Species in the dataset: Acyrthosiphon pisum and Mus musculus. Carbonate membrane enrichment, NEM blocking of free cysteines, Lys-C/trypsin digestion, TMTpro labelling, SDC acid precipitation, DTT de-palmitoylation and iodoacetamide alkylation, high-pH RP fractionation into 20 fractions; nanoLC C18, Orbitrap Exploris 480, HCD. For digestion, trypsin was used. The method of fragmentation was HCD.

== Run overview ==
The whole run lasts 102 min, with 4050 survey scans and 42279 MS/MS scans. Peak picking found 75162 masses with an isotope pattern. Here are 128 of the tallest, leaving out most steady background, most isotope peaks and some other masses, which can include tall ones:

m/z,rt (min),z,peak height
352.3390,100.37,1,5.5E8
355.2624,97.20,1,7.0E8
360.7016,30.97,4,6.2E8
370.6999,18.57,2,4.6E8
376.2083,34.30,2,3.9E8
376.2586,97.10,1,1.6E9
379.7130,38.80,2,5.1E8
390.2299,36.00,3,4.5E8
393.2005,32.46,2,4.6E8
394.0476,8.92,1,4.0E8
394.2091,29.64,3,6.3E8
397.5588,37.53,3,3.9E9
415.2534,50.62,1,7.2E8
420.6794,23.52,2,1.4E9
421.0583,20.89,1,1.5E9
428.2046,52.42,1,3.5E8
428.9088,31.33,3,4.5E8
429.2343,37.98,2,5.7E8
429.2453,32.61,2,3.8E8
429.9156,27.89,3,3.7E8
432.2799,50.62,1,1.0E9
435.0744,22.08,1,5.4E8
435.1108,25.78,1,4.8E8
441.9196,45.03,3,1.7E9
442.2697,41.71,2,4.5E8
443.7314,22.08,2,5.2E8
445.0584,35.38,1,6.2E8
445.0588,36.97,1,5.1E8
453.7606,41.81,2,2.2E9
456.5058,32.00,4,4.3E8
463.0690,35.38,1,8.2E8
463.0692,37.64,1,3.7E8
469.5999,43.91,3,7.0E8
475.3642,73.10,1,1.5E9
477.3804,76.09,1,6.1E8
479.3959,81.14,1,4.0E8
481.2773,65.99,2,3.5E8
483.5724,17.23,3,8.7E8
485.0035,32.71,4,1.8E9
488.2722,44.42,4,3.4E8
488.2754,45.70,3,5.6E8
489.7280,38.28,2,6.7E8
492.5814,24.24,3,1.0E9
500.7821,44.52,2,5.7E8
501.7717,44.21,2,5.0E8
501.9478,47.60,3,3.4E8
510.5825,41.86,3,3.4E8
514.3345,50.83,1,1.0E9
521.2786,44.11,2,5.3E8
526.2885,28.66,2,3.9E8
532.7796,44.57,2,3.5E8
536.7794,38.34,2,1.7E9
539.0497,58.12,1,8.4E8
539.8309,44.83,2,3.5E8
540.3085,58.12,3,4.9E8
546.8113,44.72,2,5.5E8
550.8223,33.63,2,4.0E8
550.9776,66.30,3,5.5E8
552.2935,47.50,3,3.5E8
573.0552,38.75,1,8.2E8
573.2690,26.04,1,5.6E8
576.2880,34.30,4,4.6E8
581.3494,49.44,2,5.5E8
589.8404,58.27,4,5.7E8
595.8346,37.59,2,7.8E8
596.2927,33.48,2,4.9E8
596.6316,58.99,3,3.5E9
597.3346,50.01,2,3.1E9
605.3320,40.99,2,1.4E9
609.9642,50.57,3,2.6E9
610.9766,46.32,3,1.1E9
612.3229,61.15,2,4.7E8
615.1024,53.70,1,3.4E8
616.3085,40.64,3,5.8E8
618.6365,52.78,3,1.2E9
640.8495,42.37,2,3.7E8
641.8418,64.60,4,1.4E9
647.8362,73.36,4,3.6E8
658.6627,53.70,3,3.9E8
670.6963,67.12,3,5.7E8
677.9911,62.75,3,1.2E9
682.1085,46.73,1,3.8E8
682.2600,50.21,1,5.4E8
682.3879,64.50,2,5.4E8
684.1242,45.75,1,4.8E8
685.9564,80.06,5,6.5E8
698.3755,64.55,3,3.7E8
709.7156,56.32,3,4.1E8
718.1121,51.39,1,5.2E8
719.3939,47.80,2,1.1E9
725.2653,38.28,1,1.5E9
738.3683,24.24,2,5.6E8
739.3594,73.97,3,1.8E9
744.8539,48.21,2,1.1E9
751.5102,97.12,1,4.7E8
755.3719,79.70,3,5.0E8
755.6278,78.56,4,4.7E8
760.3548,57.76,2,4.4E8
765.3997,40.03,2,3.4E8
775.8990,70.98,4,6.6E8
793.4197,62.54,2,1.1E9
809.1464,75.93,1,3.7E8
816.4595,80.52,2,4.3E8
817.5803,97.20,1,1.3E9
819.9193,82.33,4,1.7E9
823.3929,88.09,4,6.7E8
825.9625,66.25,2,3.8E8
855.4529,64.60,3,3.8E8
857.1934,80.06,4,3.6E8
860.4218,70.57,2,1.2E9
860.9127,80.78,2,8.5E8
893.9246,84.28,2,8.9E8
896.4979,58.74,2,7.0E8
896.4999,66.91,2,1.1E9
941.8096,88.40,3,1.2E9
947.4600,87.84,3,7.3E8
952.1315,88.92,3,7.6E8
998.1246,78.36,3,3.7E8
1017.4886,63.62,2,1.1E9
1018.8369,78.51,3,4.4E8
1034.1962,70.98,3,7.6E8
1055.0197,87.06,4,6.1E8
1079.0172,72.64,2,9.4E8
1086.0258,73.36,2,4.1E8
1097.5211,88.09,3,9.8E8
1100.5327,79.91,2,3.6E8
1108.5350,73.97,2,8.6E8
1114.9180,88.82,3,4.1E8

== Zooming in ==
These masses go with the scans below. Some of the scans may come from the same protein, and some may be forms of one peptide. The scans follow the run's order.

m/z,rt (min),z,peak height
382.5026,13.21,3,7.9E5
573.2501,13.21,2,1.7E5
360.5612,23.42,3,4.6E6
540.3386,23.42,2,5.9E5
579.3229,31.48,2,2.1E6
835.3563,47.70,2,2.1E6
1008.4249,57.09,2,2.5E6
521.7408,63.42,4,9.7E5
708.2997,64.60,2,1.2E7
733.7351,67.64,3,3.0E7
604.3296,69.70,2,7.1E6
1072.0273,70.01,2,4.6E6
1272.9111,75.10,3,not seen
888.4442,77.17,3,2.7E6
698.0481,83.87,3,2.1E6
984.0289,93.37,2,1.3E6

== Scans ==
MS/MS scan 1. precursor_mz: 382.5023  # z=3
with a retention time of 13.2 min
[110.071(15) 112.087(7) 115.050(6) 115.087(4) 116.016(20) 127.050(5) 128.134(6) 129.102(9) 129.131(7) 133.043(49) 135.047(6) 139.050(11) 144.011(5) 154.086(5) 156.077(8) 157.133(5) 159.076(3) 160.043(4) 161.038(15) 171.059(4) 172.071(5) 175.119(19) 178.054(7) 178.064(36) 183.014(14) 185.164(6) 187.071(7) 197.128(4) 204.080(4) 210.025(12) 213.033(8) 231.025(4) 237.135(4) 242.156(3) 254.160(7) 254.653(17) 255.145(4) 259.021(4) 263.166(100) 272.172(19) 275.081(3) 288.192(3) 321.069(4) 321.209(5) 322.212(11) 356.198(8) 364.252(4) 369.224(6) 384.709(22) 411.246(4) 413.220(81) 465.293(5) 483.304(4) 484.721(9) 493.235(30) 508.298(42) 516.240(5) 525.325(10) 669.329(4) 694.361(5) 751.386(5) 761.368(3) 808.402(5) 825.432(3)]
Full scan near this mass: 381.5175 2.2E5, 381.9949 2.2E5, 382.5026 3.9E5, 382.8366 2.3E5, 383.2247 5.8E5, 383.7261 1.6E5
ID: C[+57.0215]C[+57.0215]GGGEPRPR (confidence 0.99)
Source protein: Probable phospholipid-transporting ATPase IIA (Atp9a, O70228)
Peak identities: 175.119 y1, 272.172 y2, 525.325 y4, 263.166 y4^2, 356.198 y6^2, 384.709 y7^2, 825.432 y8, 413.220 y8^2, 493.235 y9^2, 321.069 b2, 254.160 y2-18, 255.145 y2-17, 411.246 y3-17, 508.298 y4-17, 254.653 y4-17^2, 694.361 y6-17, 751.386 y7-17, 808.402 y8-17, 484.721 y9-17^2, 133.043 a1, 115.050 GG internal, 159.076 GE-28 internal, 172.071 GGG internal, 187.071 GE internal, 275.081 C[+57.0215]GG internal, 112.087 Imm-R-17

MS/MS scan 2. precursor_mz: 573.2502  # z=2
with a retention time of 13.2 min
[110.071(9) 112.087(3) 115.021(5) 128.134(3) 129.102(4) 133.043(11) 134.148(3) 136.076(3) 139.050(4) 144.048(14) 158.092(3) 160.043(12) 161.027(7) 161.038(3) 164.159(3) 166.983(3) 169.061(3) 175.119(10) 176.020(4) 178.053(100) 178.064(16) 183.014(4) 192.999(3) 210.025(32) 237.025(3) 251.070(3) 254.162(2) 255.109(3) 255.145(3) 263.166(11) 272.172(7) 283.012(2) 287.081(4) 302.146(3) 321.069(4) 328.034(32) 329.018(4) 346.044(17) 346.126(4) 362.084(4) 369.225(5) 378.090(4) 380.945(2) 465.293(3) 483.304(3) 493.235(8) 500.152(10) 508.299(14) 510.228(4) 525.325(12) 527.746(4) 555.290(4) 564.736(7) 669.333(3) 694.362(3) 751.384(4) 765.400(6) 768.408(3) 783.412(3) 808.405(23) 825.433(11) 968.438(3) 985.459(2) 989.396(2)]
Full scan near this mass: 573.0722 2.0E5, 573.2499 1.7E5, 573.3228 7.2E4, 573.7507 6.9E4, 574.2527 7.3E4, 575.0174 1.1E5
The same neutral mass as scan 1, at another charge and at about the same time. The peaks in common include scan 1's b2, y1, y2, y4, y8 and y9^2.
ID: C[+57.0215]C[+57.0215]GGGEPRPR (confidence 0.99)
Source protein: Probable phospholipid-transporting ATPase IIA (Atp9a, O70228)
Peak identities: 175.119 y1, 272.172 y2, 525.325 y4, 768.408 y7, 825.433 y8, 985.459 y9, 493.235 y9^2, 321.069 b2, 378.090 b3, 158.092 y1-17, 254.162 y2-18, 255.145 y2-17, 508.299 y4-17, 694.362 y6-17, 751.384 y7-17, 808.405 y8-17, 968.438 y9-17, 133.043 a1, 564.736 prec-17^2, 112.087 Imm-R-17

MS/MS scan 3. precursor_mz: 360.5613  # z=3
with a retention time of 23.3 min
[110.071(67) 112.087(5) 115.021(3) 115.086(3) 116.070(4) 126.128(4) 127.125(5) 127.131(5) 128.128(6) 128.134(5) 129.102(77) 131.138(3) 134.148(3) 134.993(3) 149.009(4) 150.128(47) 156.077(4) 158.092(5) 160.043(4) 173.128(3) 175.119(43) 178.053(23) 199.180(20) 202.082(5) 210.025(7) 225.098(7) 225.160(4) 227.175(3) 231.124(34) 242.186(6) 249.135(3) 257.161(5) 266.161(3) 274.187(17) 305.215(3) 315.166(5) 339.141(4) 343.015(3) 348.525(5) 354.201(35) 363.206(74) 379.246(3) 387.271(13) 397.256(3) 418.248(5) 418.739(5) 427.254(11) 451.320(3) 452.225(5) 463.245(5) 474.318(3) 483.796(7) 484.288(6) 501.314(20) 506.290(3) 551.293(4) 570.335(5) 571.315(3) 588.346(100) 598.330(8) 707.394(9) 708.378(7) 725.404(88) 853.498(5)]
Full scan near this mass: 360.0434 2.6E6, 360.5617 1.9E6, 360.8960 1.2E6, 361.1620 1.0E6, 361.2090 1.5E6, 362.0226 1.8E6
ID: LLKHSNIVR (confidence 0.99)
Source protein: Calcium/calmodulin-dependent protein kinase type II subunit beta (Camk2b, P28652)
Peak identities: 175.119 y1, 274.187 y2, 387.271 y3, 501.314 y4, 588.346 y5, 725.404 y6, 363.206 y6^2, 853.498 y7, 427.254 y7^2, 483.796 y8^2, 227.175 b2, 158.092 y1-17, 257.161 y2-17, 484.288 y4-17, 570.335 y5-18, 571.315 y5-17, 707.394 y6-18, 708.378 y6-17, 354.201 y6-18^2, 418.248 y7-18^2, 418.739 y7-17^2, 474.318 b4-18, 199.180 a2, 202.082 SN internal, 225.098 HS internal, 242.186 LK internal, 266.161 KH internal, 315.166 SNI internal, 339.141 HSN internal, 379.246 LKH internal, 452.225 HSNI internal, 110.071 Imm-H, 112.087 Imm-R-17

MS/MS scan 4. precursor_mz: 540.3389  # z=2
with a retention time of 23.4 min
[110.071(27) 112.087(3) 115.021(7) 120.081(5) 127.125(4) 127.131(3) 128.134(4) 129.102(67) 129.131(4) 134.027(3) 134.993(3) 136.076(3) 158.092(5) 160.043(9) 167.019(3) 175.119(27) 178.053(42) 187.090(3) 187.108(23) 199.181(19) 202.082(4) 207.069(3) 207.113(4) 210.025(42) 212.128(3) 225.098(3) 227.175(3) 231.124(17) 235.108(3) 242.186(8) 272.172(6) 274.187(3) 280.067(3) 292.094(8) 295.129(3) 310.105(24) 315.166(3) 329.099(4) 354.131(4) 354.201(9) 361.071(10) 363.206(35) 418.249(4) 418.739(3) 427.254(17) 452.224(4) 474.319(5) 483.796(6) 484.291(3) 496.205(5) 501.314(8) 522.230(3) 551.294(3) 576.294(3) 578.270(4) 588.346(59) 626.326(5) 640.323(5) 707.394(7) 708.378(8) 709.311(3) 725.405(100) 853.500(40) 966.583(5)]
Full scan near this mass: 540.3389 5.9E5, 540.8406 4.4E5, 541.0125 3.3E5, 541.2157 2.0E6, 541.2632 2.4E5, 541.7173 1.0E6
Same neutral mass as scan 3, at another charge and at about the same time. Recurring here: scan 3's y2, y4, y5, y6, y6^2, y7, y7^2 and y8^2.
ID: LLKHSNIVR (confidence 0.99)
Source protein: Calcium/calmodulin-dependent protein kinase type II subunit beta (Camk2b, P28652)
Peak identities: 175.119 y1, 274.187 y2, 501.314 y4, 588.346 y5, 725.405 y6, 363.206 y6^2, 853.500 y7, 427.254 y7^2, 966.583 y8, 483.796 y8^2, 227.175 b2, 158.092 y1-17, 484.291 y4-17, 707.394 y6-18, 708.378 y6-17, 354.201 y6-18^2, 418.249 y7-18^2, 418.739 y7-17^2, 474.319 b4-18, 199.181 a2, 202.082 SN internal, 225.098 HS internal, 242.186 LK internal, 315.166 SNI internal, 452.224 HSNI internal, 110.071 Imm-H, 112.087 Imm-R-17

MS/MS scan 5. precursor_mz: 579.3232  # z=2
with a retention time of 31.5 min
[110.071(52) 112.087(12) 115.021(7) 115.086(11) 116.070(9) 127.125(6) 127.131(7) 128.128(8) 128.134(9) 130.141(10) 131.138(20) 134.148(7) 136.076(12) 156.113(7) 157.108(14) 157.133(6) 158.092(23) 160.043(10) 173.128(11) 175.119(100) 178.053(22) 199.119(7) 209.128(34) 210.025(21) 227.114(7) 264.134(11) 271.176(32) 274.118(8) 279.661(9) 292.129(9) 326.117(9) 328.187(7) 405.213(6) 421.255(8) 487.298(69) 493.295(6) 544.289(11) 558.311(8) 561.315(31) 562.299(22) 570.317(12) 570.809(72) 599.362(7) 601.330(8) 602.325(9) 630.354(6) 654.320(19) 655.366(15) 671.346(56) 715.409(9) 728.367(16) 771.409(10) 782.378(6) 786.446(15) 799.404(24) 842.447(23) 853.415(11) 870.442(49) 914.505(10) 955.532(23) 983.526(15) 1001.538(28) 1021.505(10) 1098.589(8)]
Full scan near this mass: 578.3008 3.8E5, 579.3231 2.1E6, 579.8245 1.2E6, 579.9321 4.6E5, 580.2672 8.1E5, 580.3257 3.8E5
ID: RSQALDGAAIR (confidence 0.99)
Source protein: Unconventional myosin-VIIb (Myo7b, Q99MZ6)
Peak identities: 175.119 y1, 487.298 y5, 602.325 y6, 715.409 y7, 786.446 y8, 914.505 y9, 1001.538 y10, 671.346 b6, 728.367 b7, 799.404 b8, 870.442 b9, 983.526 b10, 157.108 y1-18, 158.092 y1-17, 271.176 y2-17, 227.114 b2-17, 654.320 b6-17, 782.378 b8-17, 853.415 b9-17, 771.409 a8, 842.447 a9, 955.532 a10, 570.317 prec-18^2, 570.809 prec-17^2, 112.087 Imm-R-17

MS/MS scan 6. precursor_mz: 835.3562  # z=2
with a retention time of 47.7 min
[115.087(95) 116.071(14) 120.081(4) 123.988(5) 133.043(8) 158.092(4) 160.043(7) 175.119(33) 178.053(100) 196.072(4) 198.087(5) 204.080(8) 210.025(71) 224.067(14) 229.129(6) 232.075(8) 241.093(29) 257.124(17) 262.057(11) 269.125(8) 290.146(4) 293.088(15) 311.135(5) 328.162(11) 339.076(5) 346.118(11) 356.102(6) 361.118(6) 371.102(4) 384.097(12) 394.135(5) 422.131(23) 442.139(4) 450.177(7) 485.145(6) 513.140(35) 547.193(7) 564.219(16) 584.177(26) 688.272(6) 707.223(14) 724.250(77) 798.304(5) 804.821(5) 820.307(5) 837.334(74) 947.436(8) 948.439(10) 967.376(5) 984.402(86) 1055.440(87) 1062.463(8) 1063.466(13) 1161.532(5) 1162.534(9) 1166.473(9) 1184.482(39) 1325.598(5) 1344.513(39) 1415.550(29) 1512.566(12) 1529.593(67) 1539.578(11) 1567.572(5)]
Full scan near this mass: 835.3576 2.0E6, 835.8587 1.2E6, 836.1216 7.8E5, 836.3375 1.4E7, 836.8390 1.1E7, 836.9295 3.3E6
ID: C[+57.0215]ANYVN[+0.9840]GNMENAVGR (confidence 0.60)
Source protein: Neprilysin (Mme, Q61391), if the peptide is right
Peak identities: 175.119 y1, 947.436 y9, 1062.463 y10, 1161.532 y11, 232.075 b2, 346.118 b3, 158.092 y1-17, 133.043 a1, 204.080 a2

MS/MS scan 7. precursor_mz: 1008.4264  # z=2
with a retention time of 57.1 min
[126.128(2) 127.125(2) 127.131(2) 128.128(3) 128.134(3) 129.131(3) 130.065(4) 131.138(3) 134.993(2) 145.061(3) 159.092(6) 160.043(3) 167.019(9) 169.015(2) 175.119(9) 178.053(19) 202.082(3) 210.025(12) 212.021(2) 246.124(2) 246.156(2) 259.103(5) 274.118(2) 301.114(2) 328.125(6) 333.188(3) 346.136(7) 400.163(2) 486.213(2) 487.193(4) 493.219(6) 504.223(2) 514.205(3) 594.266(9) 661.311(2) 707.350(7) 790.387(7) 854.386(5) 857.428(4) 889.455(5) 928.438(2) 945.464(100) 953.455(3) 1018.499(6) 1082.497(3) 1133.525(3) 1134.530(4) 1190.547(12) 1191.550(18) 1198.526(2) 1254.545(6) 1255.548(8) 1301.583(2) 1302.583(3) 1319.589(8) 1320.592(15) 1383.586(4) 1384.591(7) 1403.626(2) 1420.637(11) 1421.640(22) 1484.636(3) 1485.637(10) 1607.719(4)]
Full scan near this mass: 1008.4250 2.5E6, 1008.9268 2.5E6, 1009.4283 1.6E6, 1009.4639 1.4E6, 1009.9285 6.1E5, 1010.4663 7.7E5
ID: SGNSWTEGDEVM[+15.9949]LTC[+57.0215]SAR (confidence 0.99)
Source protein: Basal cell adhesion molecule (Bcam, Q9R069)
Peak identities: 175.119 y1, 246.156 y2, 333.188 y3, 493.219 y4, 594.266 y5, 707.350 y6, 854.386 y7, 953.455 y8, 1082.497 y9, 1254.545 y11, 1383.586 y12, 1484.636 y13, 145.061 b2, 259.103 b3, 346.136 b4, 790.387 y7-64, 889.455 y8-64, 1018.499 y9-64, 1133.525 y10-64, 1190.547 y11-64, 1319.589 y12-64, 1420.637 y13-64, 328.125 b4-18, 514.205 b5-18, 159.092 Imm-W, 1134.530 y10-64 M+1, 1191.550 y11-64 M+1, 1255.548 y11 M+1

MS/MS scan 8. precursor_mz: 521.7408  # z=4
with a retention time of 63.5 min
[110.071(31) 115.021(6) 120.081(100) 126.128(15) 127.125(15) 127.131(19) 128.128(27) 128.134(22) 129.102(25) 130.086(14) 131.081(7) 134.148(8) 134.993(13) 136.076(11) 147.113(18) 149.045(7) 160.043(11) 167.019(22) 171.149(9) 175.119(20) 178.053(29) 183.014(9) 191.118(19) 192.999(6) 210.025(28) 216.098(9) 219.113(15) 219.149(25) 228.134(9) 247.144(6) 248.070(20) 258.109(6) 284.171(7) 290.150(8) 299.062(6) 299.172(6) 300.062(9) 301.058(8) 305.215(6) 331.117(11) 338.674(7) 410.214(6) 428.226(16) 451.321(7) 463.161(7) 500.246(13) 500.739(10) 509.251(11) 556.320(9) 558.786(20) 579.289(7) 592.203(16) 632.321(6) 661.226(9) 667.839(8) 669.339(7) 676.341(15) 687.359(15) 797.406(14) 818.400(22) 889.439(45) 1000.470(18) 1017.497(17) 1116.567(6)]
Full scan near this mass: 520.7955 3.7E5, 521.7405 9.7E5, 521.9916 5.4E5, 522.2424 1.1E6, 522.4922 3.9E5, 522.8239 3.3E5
ID: SC[+57.0215]TNESAAFVQAMMKGSHK (confidence 0.99)
Source protein: Carnitine O-palmitoyltransferase 1, muscle isoform (Cpt1b, Q924X2)
Peak identities: 147.113 y1, 284.171 y2, 428.226 y4, 556.320 y5, 687.359 y6, 818.400 y7, 889.439 y8, 1017.497 y9, 509.251 y9^2, 1116.567 y10, 558.786 y10^2, 632.321 y11^2, 667.839 y12^2, 248.070 b2, 463.161 b4, 592.203 b5, 129.102 y1-18, 130.086 y1-17, 410.214 y4-18, 1000.470 y9-17, 500.246 y9-18^2, 500.739 y9-17^2, 661.226 b6-18, 191.118 AF-28 internal, 216.098 TN internal, 219.113 AF internal, 219.149 FV-28 internal, 228.134 VQ internal, 247.144 FV internal, 290.150 AAF internal, 299.172 VQA internal, 110.071 Imm-H, 120.081 Imm-F

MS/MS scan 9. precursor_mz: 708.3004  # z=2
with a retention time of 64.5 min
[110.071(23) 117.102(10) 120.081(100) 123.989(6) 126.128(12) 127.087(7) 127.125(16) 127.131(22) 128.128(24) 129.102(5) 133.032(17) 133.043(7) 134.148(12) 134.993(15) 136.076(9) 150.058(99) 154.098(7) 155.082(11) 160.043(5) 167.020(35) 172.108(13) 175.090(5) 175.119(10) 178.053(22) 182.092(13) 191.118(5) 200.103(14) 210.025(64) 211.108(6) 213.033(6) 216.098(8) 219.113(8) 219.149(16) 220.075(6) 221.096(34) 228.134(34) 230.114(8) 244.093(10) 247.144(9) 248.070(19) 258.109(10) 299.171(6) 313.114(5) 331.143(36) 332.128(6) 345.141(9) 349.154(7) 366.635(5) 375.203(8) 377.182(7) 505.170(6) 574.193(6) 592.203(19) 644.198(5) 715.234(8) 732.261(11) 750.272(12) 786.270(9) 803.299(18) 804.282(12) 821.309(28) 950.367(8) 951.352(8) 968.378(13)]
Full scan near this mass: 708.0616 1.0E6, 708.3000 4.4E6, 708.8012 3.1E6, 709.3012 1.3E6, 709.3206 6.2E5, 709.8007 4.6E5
Against scan 8, this peptide measures about 668.35 Da lighter. The peaks in common include scan 8's b2 and b5. Shifted by that mass: scan 8's y8 to 221.096 (y2 here), y9 to 349.154 (y3 here).
ID: SC[+57.0215]TNESAAFVQAM (confidence 0.99)
Source protein: Carnitine O-palmitoyltransferase 1, muscle isoform (Cpt1b, Q924X2)
Peak identities: 150.058 y1, 221.096 y2, 349.154 y3, 248.070 b2, 592.203 b5, 750.272 b7, 821.309 b8, 968.378 b9, 331.143 y3-18, 332.128 y3-17, 574.193 b5-18, 732.261 b7-18, 803.299 b8-18, 804.282 b8-17, 950.367 b9-18, 951.352 b9-17, 220.075 a2, 172.108 QA-28 internal, 191.118 AF-28 internal, 200.103 QA internal, 216.098 TN internal, 219.113 AF internal, 219.149 FV-28 internal, 228.134 VQ internal, 230.114 SAA internal, 244.093 NE internal, 247.144 FV internal, 299.171 VQA internal, 345.141 TNE internal, 375.203 FVQ internal, 377.182 SAAF internal, 505.170 C[+57.0215]TNE internal, 120.081 Imm-F, 133.043 Imm-C(cam)

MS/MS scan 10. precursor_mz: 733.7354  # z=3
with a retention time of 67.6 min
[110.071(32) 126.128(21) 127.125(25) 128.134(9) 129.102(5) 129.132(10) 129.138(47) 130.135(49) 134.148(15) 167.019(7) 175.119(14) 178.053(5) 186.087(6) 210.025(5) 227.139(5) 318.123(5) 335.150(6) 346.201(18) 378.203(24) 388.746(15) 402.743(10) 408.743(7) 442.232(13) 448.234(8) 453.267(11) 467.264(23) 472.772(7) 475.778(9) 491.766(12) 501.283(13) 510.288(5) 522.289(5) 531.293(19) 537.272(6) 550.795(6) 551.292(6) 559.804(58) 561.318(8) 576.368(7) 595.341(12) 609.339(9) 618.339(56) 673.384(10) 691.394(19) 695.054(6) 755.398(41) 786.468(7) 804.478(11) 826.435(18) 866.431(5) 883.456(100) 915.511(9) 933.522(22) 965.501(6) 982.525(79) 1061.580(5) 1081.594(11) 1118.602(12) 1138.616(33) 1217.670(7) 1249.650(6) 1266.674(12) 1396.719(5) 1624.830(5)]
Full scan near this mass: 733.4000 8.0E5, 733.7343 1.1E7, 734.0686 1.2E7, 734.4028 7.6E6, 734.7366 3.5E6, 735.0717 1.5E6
ID: unidentified

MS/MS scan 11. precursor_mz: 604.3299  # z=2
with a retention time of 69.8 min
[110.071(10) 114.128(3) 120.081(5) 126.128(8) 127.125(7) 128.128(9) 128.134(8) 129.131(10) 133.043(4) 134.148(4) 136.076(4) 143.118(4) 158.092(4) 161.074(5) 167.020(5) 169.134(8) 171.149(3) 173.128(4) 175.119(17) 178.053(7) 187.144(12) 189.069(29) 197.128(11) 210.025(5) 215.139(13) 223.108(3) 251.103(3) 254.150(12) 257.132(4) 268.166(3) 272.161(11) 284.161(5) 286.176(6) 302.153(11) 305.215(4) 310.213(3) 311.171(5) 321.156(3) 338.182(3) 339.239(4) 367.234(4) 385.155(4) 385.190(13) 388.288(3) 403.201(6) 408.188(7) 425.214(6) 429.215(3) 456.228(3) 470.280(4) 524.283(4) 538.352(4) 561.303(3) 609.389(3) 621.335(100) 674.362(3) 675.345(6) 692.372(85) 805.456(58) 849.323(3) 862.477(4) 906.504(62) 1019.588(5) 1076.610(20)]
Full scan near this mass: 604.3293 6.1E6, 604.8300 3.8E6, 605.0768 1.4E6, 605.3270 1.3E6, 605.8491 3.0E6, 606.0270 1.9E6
ID: MGLTLAPVSYR (confidence 0.99)
Source protein: unspecific monooxygenase (Cyp2j11, Q3UNV2)
Peak identities: 175.119 y1, 338.182 y2, 425.214 y3, 524.283 y4, 621.335 y5, 311.171 y5^2, 692.372 y6, 805.456 y7, 906.504 y8, 1019.588 y9, 1076.610 y10, 189.069 b2, 302.153 b3, 403.201 b4, 158.092 y1-17, 321.156 y2-17, 408.188 y3-17, 674.362 y6-18, 675.345 y6-17, 385.190 b4-18, 161.074 a2, 169.134 PV-28 internal, 187.144 LT-28 internal, 197.128 PV internal, 215.139 LT internal, 223.108 SY-28 internal, 251.103 SY internal, 254.150 GLT-18 internal, 268.166 APV internal, 272.161 GLT internal, 284.161 PVS internal, 286.176 TLA internal, 136.076 Imm-Y

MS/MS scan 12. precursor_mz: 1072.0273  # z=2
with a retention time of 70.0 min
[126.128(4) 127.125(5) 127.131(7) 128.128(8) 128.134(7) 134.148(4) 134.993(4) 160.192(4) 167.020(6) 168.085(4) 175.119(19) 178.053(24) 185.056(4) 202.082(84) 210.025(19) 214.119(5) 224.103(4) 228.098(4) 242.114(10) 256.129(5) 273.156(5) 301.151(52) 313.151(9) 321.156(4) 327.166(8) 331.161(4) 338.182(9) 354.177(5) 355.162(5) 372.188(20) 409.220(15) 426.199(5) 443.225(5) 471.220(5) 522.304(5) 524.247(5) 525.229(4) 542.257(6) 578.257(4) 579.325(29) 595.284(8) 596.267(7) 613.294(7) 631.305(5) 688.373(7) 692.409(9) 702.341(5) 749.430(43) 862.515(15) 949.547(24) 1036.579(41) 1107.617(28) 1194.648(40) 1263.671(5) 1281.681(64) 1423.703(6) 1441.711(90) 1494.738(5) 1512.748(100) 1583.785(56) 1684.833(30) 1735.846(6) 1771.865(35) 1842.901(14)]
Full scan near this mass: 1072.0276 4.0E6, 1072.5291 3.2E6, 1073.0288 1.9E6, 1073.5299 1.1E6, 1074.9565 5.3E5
ID: SNVASTAAC[+57.0215]SSASSLGLGLAYR (confidence 0.99)
Source protein: Alpha-internexin (Ina, P46660)
Peak identities: 175.119 y1, 338.182 y2, 409.220 y3, 522.304 y4, 579.325 y5, 692.409 y6, 749.430 y7, 862.515 y8, 949.547 y9, 1036.579 y10, 1107.617 y11, 1194.648 y12, 1281.681 y13, 1441.711 y14, 1512.748 y15, 1583.785 y16, 1684.833 y17, 1771.865 y18, 1842.901 y19, 202.082 b2, 301.151 b3, 372.188 b4, 631.305 b7, 702.341 b8, 321.156 y2-17, 1263.671 y13-18, 1423.703 y14-18, 1494.738 y15-18, 185.056 b2-17, 354.177 b4-18, 355.162 b4-17, 542.257 b6-18, 613.294 b7-18, 273.156 a3, 214.119 NV internal, 331.161 ASTA internal

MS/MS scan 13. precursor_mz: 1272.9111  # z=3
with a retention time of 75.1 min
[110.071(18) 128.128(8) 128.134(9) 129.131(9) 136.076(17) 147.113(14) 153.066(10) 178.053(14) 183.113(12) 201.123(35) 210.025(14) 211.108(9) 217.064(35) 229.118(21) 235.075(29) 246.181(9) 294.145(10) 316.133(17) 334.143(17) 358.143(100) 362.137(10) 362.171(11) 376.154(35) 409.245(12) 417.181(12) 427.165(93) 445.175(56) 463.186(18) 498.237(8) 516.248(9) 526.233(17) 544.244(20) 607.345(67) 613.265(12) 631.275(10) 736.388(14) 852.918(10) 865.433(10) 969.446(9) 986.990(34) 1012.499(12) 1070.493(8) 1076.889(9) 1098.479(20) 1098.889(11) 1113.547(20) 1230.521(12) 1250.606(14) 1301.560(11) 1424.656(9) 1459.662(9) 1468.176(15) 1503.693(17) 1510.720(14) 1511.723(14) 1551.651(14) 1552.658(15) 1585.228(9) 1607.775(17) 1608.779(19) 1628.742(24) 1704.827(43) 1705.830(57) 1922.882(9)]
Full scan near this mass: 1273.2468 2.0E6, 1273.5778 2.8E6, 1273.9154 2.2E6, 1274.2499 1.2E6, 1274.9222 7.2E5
ID: EVM[+15.9949]SVSYASTNLEW[+31.9898]LHGC[+57.0215]PPPYHTFEEPTYVK (confidence 0.35)
Source protein: Cytochrome c oxidase subunit 1 (Mtco1, P00397), if the peptide is right
Peak identities: 147.113 y1, 246.181 y2, 409.245 y3, 607.345 y5, 736.388 y6, 865.433 y7, 1012.499 y8, 1113.547 y9, 1250.606 y10, 1510.720 y12, 1607.775 y13, 1704.827 y14, 852.918 y14^2, 229.118 b2, 376.154 b3, 463.186 b4, 498.237 y8-17^2, 211.108 b2-18, 358.143 b3-18, 445.175 b4-18, 544.244 b5-18, 631.275 b6-18, 201.123 a2, 217.064 M[+15.9949]S-18 internal, 235.075 M[+15.9949]S internal, 316.133 VM[+15.9949]S-18 internal, 334.143 VM[+15.9949]S internal, 362.171 PTY internal, 110.071 Imm-H, 136.076 Imm-Y, 1511.723 y12 M+1, 1608.779 y13 M+1, 1705.830 y14 M+1

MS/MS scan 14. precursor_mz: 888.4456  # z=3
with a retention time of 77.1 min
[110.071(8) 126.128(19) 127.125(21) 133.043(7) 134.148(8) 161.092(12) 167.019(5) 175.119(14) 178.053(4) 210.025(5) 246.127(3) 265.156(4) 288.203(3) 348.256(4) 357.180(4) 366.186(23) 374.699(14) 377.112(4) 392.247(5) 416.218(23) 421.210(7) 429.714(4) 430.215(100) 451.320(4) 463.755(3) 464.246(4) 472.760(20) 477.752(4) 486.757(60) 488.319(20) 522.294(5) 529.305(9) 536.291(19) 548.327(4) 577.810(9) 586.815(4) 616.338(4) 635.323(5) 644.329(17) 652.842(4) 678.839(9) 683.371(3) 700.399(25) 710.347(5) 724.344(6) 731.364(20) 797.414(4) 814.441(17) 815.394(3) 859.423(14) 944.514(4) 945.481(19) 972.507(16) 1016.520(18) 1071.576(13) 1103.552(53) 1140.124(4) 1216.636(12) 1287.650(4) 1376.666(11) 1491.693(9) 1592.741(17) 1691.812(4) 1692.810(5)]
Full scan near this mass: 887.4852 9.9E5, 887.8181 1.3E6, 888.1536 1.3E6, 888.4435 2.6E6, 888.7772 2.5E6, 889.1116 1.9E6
ID: no reliable match

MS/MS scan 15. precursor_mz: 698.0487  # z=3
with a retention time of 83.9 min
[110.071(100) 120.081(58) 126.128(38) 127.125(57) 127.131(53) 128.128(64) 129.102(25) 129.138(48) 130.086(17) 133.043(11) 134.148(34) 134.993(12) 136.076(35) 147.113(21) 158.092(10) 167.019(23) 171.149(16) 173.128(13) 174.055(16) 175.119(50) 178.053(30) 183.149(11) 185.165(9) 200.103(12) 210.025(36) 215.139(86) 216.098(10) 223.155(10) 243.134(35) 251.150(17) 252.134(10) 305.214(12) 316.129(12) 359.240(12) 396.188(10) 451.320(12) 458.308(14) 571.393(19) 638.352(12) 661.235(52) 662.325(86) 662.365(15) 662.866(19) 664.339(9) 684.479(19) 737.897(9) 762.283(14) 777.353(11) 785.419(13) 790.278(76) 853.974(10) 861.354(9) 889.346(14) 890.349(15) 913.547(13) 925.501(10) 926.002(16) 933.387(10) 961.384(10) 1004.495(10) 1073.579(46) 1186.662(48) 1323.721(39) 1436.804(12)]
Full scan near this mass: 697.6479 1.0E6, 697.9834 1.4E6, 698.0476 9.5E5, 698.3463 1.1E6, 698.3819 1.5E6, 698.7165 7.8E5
ID: LESGPATLHLC[+57.0215]NDILVLAR (confidence 0.99)
Source protein: Protein Dok-7 (Dok7, Q18PE0)
Peak identities: 175.119 y1, 359.240 y3, 458.308 y4, 571.393 y5, 684.479 y6, 913.547 y8, 1073.579 y9, 1186.662 y10, 1323.721 y11, 662.365 y11^2, 1436.804 y12, 925.501 y17^2, 243.134 b2, 158.092 y1-17, 215.139 a2, 110.071 Imm-H, 133.043 Imm-C(cam), 662.866 y11^2 M+1, 926.002 y17^2 M+1

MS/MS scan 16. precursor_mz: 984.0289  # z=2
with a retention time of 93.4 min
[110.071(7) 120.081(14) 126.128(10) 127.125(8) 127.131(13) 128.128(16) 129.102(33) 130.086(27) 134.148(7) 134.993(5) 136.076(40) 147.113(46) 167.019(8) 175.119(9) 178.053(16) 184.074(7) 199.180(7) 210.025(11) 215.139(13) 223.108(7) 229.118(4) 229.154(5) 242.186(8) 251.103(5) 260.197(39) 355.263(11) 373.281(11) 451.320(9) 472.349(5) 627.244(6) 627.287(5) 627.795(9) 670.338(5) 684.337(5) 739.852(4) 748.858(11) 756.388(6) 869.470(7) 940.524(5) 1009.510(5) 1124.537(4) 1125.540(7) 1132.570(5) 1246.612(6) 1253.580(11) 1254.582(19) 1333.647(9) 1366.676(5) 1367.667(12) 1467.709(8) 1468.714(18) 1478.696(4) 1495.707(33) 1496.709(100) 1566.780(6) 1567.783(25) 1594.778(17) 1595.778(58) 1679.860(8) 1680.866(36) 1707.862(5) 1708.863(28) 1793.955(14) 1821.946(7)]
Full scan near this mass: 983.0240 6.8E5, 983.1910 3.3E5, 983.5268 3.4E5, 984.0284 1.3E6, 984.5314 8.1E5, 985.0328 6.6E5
ID: YSNFDILRDELEVILK (confidence 0.99)
Source protein: Neprilysin (Mme, Q61391)
Peak identities: 147.113 y1, 260.197 y2, 373.281 y3, 472.349 y4, 251.103 b2, 627.244 b5, 1009.510 b8, 1124.537 b9, 1253.580 b10, 1366.676 b11, 1495.707 b12, 1594.778 b13, 1707.862 b14, 129.102 y1-18, 130.086 y1-17, 242.186 y2-18, 223.108 a2, 1467.709 a12, 1566.780 a13, 1679.860 a14, 120.081 Imm-F, 136.076 Imm-Y

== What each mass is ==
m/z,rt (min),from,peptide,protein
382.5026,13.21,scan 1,C[+57.0215]C[+57.0215]GGGEPRPR,Atp9a
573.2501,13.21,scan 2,C[+57.0215]C[+57.0215]GGGEPRPR,Atp9a
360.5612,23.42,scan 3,LLKHSNIVR,Camk2b
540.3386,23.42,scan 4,LLKHSNIVR,Camk2b
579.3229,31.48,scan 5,RSQALDGAAIR,Myo7b
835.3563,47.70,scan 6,C[+57.0215]ANYVN[+0.9840]GNMENAVGR (uncertain),"Mme, if the peptide is right"
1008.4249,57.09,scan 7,SGNSWTEGDEVM[+15.9949]LTC[+57.0215]SAR,Bcam
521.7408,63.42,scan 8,SC[+57.0215]TNESAAFVQAMMKGSHK,Cpt1b
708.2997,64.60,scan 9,SC[+57.0215]TNESAAFVQAM,Cpt1b
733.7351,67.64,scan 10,unlabelled,-
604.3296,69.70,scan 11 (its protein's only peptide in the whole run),MGLTLAPVSYR,Cyp2j11 (rests on one peptide)
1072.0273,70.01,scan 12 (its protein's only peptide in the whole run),SNVASTAAC[+57.0215]SSASSLGLGLAYR,Ina (rests on one peptide)
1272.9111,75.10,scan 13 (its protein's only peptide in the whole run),EVM[+15.9949]SVSYASTNLEW[+31.9898]LHGC[+57.0215]PPPYHTFEEPTYVK (only a guess),"Mtco1, if the peptide is right (rests on one peptide)"
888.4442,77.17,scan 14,unlabelled,-
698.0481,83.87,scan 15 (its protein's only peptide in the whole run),LESGPATLHLC[+57.0215]NDILVLAR,Dok7 (rests on one peptide)
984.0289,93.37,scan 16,YSNFDILRDELEVILK,Mme

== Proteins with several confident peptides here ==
- Scans 8 and 9: 2 peptides of Carnitine O-palmitoyltransferase 1, muscle isoform (Cpt1b, Q924X2). These scans cover residues 607-625 of its 772 residues.